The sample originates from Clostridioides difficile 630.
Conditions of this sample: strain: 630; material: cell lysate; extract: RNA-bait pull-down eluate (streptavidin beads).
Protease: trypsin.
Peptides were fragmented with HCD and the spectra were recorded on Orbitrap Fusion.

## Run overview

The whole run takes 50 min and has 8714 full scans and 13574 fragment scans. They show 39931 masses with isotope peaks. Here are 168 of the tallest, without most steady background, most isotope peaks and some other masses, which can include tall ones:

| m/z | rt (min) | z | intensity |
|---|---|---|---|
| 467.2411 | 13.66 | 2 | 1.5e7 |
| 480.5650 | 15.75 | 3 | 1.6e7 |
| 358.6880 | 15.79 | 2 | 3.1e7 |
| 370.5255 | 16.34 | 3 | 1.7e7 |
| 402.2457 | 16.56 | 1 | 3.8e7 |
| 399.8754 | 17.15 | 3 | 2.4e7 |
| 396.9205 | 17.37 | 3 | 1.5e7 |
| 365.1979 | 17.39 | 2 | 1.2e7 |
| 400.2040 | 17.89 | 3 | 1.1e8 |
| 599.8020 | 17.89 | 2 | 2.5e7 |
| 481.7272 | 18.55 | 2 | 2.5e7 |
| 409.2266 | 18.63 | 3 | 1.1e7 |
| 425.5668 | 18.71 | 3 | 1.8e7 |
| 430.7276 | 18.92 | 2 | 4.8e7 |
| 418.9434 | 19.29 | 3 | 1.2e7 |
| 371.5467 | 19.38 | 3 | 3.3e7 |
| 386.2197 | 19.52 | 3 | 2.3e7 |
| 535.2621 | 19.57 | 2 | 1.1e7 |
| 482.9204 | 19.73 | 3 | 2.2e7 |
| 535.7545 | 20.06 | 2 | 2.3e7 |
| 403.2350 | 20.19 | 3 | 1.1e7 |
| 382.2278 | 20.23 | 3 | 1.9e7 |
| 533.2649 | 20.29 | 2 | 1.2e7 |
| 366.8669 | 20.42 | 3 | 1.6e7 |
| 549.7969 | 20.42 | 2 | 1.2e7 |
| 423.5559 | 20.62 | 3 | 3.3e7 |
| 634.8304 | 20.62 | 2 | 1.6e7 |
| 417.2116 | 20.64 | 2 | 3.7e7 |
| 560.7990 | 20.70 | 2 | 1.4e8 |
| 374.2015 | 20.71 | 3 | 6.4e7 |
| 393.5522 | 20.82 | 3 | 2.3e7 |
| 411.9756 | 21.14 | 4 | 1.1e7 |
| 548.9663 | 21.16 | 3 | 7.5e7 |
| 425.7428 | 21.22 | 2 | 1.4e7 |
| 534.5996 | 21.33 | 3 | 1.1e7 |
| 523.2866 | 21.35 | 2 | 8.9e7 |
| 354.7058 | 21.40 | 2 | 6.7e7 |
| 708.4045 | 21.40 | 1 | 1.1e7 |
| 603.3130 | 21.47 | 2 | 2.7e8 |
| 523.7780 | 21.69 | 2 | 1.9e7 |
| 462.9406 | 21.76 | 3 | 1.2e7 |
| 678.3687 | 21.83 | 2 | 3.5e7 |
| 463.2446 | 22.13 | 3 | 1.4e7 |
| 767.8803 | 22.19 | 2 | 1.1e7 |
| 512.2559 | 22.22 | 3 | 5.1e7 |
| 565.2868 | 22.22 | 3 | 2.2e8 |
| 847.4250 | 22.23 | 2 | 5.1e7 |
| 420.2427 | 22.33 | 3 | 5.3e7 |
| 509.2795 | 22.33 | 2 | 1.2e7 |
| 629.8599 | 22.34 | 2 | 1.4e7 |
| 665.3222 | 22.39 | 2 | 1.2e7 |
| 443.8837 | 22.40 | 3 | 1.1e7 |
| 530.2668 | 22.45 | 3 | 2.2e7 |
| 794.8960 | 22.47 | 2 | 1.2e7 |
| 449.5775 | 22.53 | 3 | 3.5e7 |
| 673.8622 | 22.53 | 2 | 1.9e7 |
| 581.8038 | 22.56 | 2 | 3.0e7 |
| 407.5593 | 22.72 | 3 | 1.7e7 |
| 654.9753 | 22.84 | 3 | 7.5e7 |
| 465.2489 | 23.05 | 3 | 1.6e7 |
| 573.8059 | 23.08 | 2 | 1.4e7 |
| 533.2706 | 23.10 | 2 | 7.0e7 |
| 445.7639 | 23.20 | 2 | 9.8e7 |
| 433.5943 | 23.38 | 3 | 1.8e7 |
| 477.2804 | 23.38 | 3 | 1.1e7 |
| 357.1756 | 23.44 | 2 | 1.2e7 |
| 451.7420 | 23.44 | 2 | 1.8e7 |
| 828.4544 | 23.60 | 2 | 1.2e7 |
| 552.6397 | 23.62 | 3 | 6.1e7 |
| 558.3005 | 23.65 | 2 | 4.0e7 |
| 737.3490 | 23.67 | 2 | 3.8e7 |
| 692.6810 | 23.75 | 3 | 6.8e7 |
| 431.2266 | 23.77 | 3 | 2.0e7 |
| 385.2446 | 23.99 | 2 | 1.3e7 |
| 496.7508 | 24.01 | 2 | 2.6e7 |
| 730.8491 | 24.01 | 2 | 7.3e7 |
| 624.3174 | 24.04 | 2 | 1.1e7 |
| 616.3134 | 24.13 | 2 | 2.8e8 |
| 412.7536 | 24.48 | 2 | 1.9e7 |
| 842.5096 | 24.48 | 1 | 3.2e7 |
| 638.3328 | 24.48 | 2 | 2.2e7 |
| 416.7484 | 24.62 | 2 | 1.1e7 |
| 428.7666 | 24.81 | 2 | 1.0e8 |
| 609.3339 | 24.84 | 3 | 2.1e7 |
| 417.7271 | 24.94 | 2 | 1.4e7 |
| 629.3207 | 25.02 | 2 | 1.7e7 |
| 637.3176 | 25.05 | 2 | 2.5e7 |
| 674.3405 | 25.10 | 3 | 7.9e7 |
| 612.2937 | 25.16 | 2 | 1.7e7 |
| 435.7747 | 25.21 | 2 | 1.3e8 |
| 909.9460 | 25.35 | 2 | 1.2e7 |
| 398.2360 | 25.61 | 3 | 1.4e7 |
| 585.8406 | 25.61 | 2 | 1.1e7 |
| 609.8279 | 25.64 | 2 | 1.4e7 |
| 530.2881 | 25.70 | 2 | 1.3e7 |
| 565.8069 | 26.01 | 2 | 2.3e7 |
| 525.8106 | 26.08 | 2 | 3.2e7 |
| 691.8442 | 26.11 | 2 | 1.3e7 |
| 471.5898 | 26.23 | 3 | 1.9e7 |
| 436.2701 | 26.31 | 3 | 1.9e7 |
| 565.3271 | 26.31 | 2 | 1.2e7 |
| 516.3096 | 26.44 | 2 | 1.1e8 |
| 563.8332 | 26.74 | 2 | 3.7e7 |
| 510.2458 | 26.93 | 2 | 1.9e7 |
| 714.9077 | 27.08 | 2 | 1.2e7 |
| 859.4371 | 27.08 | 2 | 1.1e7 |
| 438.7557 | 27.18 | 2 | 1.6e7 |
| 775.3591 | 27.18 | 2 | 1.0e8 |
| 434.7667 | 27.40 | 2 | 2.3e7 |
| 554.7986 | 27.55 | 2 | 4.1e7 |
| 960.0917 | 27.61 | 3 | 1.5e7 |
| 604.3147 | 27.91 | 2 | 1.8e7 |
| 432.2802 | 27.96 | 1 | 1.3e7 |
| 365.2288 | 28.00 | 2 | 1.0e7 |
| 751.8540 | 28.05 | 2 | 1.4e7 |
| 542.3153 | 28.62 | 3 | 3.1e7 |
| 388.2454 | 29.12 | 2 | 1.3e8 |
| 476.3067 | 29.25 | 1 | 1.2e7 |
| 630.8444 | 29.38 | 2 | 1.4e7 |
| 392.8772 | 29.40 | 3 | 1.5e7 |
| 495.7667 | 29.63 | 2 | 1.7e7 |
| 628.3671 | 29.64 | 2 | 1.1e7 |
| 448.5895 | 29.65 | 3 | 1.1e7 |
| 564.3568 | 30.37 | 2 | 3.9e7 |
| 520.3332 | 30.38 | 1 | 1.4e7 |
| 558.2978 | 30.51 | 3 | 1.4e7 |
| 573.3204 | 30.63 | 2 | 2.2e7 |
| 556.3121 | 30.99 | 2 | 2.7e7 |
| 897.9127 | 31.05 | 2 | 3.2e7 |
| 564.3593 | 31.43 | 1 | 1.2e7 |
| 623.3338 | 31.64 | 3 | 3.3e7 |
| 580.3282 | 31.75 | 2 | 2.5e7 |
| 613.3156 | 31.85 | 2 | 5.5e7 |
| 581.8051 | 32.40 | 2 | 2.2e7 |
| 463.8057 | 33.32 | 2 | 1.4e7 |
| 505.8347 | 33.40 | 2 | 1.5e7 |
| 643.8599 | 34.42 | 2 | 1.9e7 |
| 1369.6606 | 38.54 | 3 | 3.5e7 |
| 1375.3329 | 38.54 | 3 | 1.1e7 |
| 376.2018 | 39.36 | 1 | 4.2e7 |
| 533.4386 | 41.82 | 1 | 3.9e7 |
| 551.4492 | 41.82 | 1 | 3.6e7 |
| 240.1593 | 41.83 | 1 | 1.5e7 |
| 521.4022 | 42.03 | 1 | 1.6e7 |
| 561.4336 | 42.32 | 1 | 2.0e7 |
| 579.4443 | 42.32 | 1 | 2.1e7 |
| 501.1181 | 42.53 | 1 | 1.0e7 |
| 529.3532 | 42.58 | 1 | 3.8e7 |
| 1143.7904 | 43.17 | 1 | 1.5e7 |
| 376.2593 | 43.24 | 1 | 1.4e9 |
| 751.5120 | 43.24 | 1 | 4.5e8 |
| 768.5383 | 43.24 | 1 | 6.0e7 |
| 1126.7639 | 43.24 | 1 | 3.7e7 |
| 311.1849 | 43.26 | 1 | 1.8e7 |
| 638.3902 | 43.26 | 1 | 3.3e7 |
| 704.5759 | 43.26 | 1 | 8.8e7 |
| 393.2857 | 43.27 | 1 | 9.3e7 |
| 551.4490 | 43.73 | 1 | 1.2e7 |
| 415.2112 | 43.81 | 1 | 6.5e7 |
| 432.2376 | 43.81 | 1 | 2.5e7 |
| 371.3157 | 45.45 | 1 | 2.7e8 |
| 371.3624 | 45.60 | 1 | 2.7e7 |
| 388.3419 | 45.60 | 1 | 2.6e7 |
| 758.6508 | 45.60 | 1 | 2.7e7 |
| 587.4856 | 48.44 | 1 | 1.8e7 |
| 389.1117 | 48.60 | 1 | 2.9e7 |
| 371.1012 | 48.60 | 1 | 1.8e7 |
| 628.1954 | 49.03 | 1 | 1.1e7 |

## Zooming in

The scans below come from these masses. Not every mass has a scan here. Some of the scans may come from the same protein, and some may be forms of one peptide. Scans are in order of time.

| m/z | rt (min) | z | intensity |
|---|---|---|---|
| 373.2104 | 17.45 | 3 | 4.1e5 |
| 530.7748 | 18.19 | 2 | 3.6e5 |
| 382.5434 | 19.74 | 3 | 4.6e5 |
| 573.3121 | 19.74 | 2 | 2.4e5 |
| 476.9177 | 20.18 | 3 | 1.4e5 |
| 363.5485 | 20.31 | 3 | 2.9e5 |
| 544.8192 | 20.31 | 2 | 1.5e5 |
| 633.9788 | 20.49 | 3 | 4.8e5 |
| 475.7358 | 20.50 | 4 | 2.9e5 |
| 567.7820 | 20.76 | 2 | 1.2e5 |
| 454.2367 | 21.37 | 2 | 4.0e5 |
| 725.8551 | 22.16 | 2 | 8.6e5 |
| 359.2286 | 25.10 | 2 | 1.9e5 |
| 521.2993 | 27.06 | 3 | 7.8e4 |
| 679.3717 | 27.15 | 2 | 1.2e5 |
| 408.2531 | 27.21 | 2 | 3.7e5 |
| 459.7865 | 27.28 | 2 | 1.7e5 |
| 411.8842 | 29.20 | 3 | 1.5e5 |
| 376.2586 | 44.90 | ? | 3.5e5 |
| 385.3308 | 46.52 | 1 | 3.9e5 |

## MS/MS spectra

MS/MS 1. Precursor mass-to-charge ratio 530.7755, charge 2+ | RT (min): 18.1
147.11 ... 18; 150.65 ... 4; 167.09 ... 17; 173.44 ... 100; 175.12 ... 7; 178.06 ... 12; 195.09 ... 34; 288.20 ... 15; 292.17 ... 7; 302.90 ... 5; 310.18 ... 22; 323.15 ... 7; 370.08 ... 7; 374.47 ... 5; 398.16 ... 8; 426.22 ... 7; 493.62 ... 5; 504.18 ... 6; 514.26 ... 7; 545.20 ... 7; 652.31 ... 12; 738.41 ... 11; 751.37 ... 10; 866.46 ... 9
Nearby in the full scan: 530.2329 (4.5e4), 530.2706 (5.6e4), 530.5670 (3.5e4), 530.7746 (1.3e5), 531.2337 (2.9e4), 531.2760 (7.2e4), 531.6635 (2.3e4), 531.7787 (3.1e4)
Putative peptide: GHQSEIVYK
Match confidence: secure
Protein: Radical SAM-superfamily protein (CD630_12490, Q18BB3)
Explained peaks: 147.11 y1+, 310.18 y2+, 738.41 y6+, 866.46 y7+, 195.09 b2+, 323.15 b3+, 652.31 b6+, 751.37 b7+, 292.17 y2-H2O+, 167.09 a2+

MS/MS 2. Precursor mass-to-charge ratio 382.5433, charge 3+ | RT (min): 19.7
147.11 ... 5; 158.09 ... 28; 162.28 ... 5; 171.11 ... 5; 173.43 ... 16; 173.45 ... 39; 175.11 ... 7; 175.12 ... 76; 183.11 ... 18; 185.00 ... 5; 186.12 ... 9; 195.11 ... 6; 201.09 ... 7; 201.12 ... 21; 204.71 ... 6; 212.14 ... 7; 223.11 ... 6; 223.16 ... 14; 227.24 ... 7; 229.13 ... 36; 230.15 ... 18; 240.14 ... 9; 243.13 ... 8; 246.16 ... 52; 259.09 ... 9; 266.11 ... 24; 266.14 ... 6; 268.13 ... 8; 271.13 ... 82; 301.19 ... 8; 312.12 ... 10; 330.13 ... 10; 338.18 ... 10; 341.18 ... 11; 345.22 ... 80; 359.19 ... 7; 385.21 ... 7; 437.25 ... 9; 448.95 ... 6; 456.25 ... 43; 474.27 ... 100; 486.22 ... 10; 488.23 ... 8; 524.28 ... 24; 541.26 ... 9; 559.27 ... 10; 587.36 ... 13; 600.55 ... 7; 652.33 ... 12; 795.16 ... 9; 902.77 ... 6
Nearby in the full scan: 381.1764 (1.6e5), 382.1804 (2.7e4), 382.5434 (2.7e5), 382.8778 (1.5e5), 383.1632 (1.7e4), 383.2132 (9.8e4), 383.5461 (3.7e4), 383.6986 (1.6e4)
Putative peptide: TKEEALEVAR
Match confidence: secure
Protein: Biotin carboxylase (accC, Q187P8)
Explained peaks: 175.12 y1+, 246.16 y2+, 345.22 y3+, 474.27 y4+, 587.36 y5+, 230.15 b2+, 359.19 b3+, 488.23 b4+, 559.27 b5+, 158.09 y1-NH3+, 229.13 y2-NH3+, 456.25 y4-H2O+, 385.21 y7-H2O++, 212.14 b2-H2O+, 341.18 b3-H2O+, 541.26 b5-H2O+, 171.11 internal-VA, 201.09 internal-EA, 243.13 internal-LE, 259.09 internal-EE, 312.12 internal-EEA-H2O, 330.13 internal-EEA

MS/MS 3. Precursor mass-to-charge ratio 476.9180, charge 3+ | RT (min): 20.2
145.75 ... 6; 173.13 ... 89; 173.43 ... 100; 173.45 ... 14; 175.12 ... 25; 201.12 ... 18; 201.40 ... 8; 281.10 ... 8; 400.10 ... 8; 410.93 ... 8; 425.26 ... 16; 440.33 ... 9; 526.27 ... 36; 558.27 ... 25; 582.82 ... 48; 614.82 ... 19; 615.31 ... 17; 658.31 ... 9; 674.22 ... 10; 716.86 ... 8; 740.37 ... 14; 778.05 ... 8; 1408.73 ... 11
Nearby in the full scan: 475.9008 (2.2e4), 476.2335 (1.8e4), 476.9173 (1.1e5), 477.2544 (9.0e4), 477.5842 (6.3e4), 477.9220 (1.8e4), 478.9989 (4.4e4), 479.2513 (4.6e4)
Putative peptide: SLISANM[+15.9949]RDIHR
Match confidence: probable
Protein: Radical SAM-superfamily protein (CD630_12490, Q18BB3)
Explained peaks: 175.12 y1+, 425.26 y3+, 558.27 y9++, 614.82 y10++, 201.12 b2+, 526.27 y9-CH4SO++, 582.82 y10-CH4SO++, 173.13 a2+

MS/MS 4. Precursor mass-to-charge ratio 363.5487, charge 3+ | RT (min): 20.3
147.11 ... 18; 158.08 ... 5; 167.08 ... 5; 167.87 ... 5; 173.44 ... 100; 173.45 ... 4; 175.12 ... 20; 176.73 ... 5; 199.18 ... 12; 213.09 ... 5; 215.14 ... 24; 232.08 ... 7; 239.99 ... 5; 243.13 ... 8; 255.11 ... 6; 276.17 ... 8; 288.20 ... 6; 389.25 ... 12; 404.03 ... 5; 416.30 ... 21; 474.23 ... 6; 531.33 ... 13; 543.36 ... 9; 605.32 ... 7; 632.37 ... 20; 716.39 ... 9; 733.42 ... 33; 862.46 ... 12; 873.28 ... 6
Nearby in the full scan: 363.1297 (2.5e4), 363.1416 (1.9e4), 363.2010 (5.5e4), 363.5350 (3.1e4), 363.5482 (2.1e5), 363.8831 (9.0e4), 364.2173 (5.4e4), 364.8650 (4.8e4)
Putative peptide: ILETTDRIK
Match confidence: secure
Protein: Aminotransferase (CD630_36640, Q181R8)
Explained peaks: 147.11 y1+, 416.30 y3+, 531.33 y4+, 632.37 y5+, 733.42 y6+, 862.46 y7+, 716.39 y6-NH3+, 199.18 a2+, 474.23 internal-TTDR

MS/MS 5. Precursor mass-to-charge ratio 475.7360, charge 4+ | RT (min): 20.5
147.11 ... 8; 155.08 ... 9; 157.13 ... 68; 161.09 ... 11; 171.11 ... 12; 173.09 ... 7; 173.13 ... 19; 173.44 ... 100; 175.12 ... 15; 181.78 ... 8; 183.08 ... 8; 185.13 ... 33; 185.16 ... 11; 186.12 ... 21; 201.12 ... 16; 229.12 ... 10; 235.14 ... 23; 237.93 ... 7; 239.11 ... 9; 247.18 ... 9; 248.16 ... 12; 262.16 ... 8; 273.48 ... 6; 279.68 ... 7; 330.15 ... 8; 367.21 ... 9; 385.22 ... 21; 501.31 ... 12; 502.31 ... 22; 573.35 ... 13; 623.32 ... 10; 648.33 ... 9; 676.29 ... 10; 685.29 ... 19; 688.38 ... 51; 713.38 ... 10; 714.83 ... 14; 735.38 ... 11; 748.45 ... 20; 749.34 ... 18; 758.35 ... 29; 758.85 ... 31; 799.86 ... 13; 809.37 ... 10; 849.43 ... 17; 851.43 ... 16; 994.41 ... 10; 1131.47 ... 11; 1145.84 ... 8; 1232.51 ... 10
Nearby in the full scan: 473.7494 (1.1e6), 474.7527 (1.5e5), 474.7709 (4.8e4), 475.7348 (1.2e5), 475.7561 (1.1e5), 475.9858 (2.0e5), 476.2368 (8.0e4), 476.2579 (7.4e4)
Putative peptide: ALVTSEEFREDTHHTK
Match confidence: probable
Protein: Biotin carboxylase (accC, Q187P8)
Explained peaks: 147.11 y1+, 248.16 y2+, 385.22 y3+, 623.32 y5+, 714.83 y11++, 185.13 b2+, 758.35 b13++, 367.21 y3-H2O+, 799.86 y13-H2O++, 749.34 b13-H2O++, 157.13 a2+, 758.85 b13++ isotope

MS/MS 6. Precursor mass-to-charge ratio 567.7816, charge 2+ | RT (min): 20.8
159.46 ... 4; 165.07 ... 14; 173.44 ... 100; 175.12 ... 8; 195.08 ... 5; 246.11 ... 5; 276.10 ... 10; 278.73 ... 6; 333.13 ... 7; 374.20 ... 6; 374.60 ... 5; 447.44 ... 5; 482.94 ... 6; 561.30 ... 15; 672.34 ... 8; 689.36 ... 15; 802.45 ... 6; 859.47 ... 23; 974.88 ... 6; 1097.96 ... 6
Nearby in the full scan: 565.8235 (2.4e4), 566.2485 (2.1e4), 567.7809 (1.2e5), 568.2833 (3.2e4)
Putative peptide: M[+15.9949]QGLQGSEIR
Match confidence: secure
Protein: Aminotransferase (CD630_36640, Q181R8)
Explained peaks: 175.12 y1+, 561.30 y5+, 689.36 y6+, 802.45 y7+, 859.47 y8+, 276.10 b2+, 333.13 b3+, 672.34 y6-NH3+

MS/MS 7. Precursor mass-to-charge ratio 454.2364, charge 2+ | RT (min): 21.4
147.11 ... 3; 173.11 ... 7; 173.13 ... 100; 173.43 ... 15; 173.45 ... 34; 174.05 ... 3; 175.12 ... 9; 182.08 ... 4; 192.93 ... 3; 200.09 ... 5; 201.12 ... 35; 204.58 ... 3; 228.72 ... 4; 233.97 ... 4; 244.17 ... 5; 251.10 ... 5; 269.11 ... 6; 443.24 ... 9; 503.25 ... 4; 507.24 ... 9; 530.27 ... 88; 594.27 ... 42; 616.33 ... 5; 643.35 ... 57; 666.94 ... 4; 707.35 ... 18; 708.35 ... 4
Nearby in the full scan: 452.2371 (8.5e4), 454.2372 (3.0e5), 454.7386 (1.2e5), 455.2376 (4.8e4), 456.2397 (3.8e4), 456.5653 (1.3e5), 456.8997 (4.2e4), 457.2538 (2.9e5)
Putative peptide: SLISANM[+15.9949]R
Match confidence: secure
Protein: Radical SAM-superfamily protein (CD630_12490, Q18BB3)
Explained peaks: 175.12 y1+, 507.24 y4+, 594.27 y5+, 707.35 y6+, 201.12 b2+, 443.24 y4-CH4SO+, 530.27 y5-CH4SO+, 643.35 y6-CH4SO+, 173.13 a2+

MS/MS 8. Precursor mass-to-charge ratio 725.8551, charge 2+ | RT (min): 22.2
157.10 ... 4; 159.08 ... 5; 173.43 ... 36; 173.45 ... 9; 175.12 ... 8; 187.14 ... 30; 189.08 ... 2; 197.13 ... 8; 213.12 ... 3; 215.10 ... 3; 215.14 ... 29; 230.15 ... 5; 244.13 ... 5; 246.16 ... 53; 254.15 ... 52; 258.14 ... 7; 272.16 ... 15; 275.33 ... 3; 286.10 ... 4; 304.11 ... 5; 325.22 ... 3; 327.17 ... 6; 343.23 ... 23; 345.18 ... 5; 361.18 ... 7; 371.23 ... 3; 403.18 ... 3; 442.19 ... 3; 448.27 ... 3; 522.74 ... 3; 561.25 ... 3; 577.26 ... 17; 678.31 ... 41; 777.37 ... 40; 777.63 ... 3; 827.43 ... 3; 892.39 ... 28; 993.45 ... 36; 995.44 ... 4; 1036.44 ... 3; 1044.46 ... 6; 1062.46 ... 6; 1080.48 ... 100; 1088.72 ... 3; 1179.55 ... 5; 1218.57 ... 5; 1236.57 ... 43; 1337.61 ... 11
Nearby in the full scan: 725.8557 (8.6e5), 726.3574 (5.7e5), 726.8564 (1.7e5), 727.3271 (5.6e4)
Putative peptide: ITGVSTDVTSEDAR
Match confidence: secure
Protein: Radical SAM-superfamily protein (CD630_12490, Q18BB3)
Explained peaks: 175.12 y1+, 246.16 y2+, 361.18 y3+, 577.26 y5+, 678.31 y6+, 777.37 y7+, 892.39 y8+, 993.45 y9+, 1080.48 y10+, 1179.55 y11+, 1236.57 y12+, 1337.61 y13+, 215.14 b2+, 272.16 b3+, 371.23 b4+, 1062.46 y10-H2O+, 1218.57 y12-H2O+, 197.13 b2-H2O+, 254.15 b3-H2O+, 187.14 a2+, 343.23 a4+, 157.10 internal-GV, 159.08 internal-TG, 215.10 internal-DV, 244.13 internal-GVS, 258.14 internal-TGV, 286.10 internal-STD-H2O, 304.11 internal-STD, 345.18 internal-TGVS, 403.18 internal-VSTD

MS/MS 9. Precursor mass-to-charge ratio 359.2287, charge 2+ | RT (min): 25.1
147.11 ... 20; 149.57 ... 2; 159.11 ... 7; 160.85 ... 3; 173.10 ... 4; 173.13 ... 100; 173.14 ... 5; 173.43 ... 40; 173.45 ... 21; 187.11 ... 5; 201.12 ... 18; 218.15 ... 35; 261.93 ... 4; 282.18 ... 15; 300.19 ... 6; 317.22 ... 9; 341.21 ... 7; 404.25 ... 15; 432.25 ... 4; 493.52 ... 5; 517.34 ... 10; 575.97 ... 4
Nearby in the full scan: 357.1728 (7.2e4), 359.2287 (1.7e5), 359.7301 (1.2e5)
Putative peptide: SLLSVAK
Match confidence: probable
Protein: Radical SAM-superfamily protein (CD630_12490, Q18BB3)
Explained peaks: 147.11 y1+, 218.15 y2+, 317.22 y3+, 404.25 y4+, 517.34 y5+, 201.12 b2+, 300.19 y3-NH3+, 173.13 a2+, 159.11 internal-SV-CO, 187.11 internal-SV

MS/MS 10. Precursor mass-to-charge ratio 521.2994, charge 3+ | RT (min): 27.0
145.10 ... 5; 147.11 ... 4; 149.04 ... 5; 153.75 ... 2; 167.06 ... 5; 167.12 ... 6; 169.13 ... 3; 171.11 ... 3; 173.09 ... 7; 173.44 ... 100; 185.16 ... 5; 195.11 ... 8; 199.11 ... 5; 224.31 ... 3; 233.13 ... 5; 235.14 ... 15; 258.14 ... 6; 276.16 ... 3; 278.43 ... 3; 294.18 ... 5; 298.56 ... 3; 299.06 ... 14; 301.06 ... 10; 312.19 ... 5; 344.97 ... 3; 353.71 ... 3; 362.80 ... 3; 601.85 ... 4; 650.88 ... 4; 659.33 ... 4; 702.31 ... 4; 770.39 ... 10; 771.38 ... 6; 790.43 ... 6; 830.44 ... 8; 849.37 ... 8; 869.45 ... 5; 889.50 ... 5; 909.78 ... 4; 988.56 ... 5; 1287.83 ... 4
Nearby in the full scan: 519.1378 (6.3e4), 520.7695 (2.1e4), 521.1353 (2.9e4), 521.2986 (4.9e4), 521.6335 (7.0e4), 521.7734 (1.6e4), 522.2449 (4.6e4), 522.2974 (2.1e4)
Putative peptide: VYPTLVVKDTGLEK
Match confidence: probable
Protein: Radical SAM-superfamily protein (CD630_12490, Q18BB3)
Explained peaks: 147.11 y1+, 276.16 y2+, 790.43 y7+, 889.50 y8+, 988.56 y9+, 601.85 y11++, 258.14 y2-H2O+, 235.14 a2+

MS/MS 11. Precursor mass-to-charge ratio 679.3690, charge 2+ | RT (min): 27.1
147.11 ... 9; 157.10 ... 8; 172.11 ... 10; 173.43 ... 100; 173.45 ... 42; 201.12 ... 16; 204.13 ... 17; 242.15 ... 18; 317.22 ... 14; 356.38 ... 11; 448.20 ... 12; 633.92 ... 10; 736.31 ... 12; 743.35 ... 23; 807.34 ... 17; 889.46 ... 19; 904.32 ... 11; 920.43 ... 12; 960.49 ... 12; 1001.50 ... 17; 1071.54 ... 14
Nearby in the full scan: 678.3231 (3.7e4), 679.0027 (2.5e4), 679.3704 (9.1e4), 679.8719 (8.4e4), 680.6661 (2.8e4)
Putative peptide: VGLQATDDIQIGK
Match confidence: secure
Protein: Radical SAM-superfamily protein (CD630_12490, Q18BB3)
Explained peaks: 147.11 y1+, 204.13 y2+, 317.22 y3+, 889.46 y8+, 960.49 y9+, 157.10 b2+, 1071.54 y10-NH3+

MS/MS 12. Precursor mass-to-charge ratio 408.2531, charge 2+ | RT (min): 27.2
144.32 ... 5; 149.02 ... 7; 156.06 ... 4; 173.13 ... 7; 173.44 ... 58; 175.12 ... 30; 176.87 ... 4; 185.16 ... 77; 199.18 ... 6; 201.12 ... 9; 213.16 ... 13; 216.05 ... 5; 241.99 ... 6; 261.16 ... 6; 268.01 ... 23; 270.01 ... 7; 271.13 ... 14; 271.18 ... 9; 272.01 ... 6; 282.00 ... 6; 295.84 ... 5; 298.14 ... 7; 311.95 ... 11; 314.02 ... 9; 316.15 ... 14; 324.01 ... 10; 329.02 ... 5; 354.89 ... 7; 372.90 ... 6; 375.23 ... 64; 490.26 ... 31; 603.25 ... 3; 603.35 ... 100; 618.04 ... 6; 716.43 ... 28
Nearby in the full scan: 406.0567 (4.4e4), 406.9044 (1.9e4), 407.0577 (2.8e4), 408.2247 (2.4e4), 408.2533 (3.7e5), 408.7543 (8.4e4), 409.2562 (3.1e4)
Putative peptide: VLLDSIR
Match confidence: secure
Protein: Radical SAM-superfamily protein (CD630_12490, Q18BB3)
Explained peaks: 175.12 y1+, 375.23 y3+, 490.26 y4+, 603.35 y5+, 716.43 y6+, 213.16 b2+, 271.18 y2-NH3+, 185.16 a2+, 173.13 internal-SI-CO, 201.12 internal-SI, 298.14 internal-LDS-H2O, 316.15 internal-LDS

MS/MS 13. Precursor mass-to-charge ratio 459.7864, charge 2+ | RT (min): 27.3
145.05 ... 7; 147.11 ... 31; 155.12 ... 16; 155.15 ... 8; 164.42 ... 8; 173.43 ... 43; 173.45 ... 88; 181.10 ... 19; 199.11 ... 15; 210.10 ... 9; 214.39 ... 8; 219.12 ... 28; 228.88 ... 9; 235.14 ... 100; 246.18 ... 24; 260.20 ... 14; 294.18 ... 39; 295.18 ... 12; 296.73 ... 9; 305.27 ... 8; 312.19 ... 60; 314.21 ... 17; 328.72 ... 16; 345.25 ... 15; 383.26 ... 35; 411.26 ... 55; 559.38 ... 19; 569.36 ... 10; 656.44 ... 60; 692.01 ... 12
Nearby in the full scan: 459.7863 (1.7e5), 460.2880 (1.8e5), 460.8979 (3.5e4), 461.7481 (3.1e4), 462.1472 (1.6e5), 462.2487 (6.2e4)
Against scan 10, the neutral mass is about 643.32 Da lighter. Shared peaks include scan 10's y1+. Moved by the same mass: scan 10's y8+ to 246.18 (y2+ here), y9+ to 345.25 (y3+ here).
Putative peptide: VYPTLVVK
Match confidence: secure
Protein: Radical SAM-superfamily protein (CD630_12490, Q18BB3)
Explained peaks: 147.11 y1+, 246.18 y2+, 345.25 y3+, 559.38 y5+, 656.44 y6+, 328.72 y6++, 235.14 a2+, 294.18 internal-PTL-H2O, 312.19 internal-PTL, 314.21 internal-TLV, 411.26 internal-PTLV

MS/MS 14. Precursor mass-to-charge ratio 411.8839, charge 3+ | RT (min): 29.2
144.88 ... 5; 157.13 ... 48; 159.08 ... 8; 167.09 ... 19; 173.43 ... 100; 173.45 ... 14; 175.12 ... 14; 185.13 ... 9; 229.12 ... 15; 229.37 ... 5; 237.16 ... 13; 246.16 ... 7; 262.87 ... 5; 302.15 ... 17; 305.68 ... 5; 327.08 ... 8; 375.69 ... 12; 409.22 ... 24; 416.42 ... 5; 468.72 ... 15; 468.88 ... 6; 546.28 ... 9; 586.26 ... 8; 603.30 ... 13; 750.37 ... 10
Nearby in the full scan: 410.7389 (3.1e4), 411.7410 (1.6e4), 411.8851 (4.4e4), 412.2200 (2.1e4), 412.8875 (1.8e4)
Putative peptide: no reliable match

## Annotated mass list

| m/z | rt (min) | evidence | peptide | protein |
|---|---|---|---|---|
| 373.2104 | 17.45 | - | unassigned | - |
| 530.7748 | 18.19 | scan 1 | GHQSEIVYK | Radical SAM-superfamily protein (Q18BB3) |
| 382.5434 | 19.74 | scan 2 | TKEEALEVAR | accC |
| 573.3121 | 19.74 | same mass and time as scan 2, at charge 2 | TKEEALEVAR | accC |
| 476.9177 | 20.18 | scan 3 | SLISANM[+15.9949]RDIHR | Radical SAM-superfamily protein (Q18BB3) |
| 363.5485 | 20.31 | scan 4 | ILETTDRIK | Aminotransferase (Q181R8) |
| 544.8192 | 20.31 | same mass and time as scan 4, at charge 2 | ILETTDRIK | Aminotransferase (Q181R8) |
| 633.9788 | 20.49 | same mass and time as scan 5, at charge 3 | ALVTSEEFREDTHHTK | accC |
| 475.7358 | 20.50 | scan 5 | ALVTSEEFREDTHHTK | accC |
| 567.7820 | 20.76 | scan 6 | M[+15.9949]QGLQGSEIR | Aminotransferase (Q181R8) |
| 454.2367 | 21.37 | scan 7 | SLISANM[+15.9949]R | Radical SAM-superfamily protein (Q18BB3) |
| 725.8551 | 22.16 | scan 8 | ITGVSTDVTSEDAR | Radical SAM-superfamily protein (Q18BB3) |
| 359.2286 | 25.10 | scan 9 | SLLSVAK | Radical SAM-superfamily protein (Q18BB3) |
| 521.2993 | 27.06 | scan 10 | VYPTLVVKDTGLEK | Radical SAM-superfamily protein (Q18BB3) |
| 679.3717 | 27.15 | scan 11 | VGLQATDDIQIGK | Radical SAM-superfamily protein (Q18BB3) |
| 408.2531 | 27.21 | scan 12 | VLLDSIR | Radical SAM-superfamily protein (Q18BB3) |
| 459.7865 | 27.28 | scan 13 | VYPTLVVK | Radical SAM-superfamily protein (Q18BB3) |
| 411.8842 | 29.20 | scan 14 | unassigned | - |
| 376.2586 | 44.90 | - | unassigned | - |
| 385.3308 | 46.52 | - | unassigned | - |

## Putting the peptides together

- Scans 1, 3, 7, 8, 9, 10, 11, 12 and 13: 9 peptides of Radical SAM-superfamily protein (CD630_12490, Q18BB3). These scans cover residues 27-40, 75-81, 128-143, 188-201, 237-249 and 337-348 of its 356 residues.
- Scans 2 and 5: 2 peptides of Biotin carboxylase (accC, Q187P8). These scans cover residues 140-149 and 424-439 of its 453 residues.
- Scans 4 and 6: 2 peptides of Aminotransferase (CD630_36640, Q181R8). These scans cover residues 9-18 and 158-166 of its 398 residues.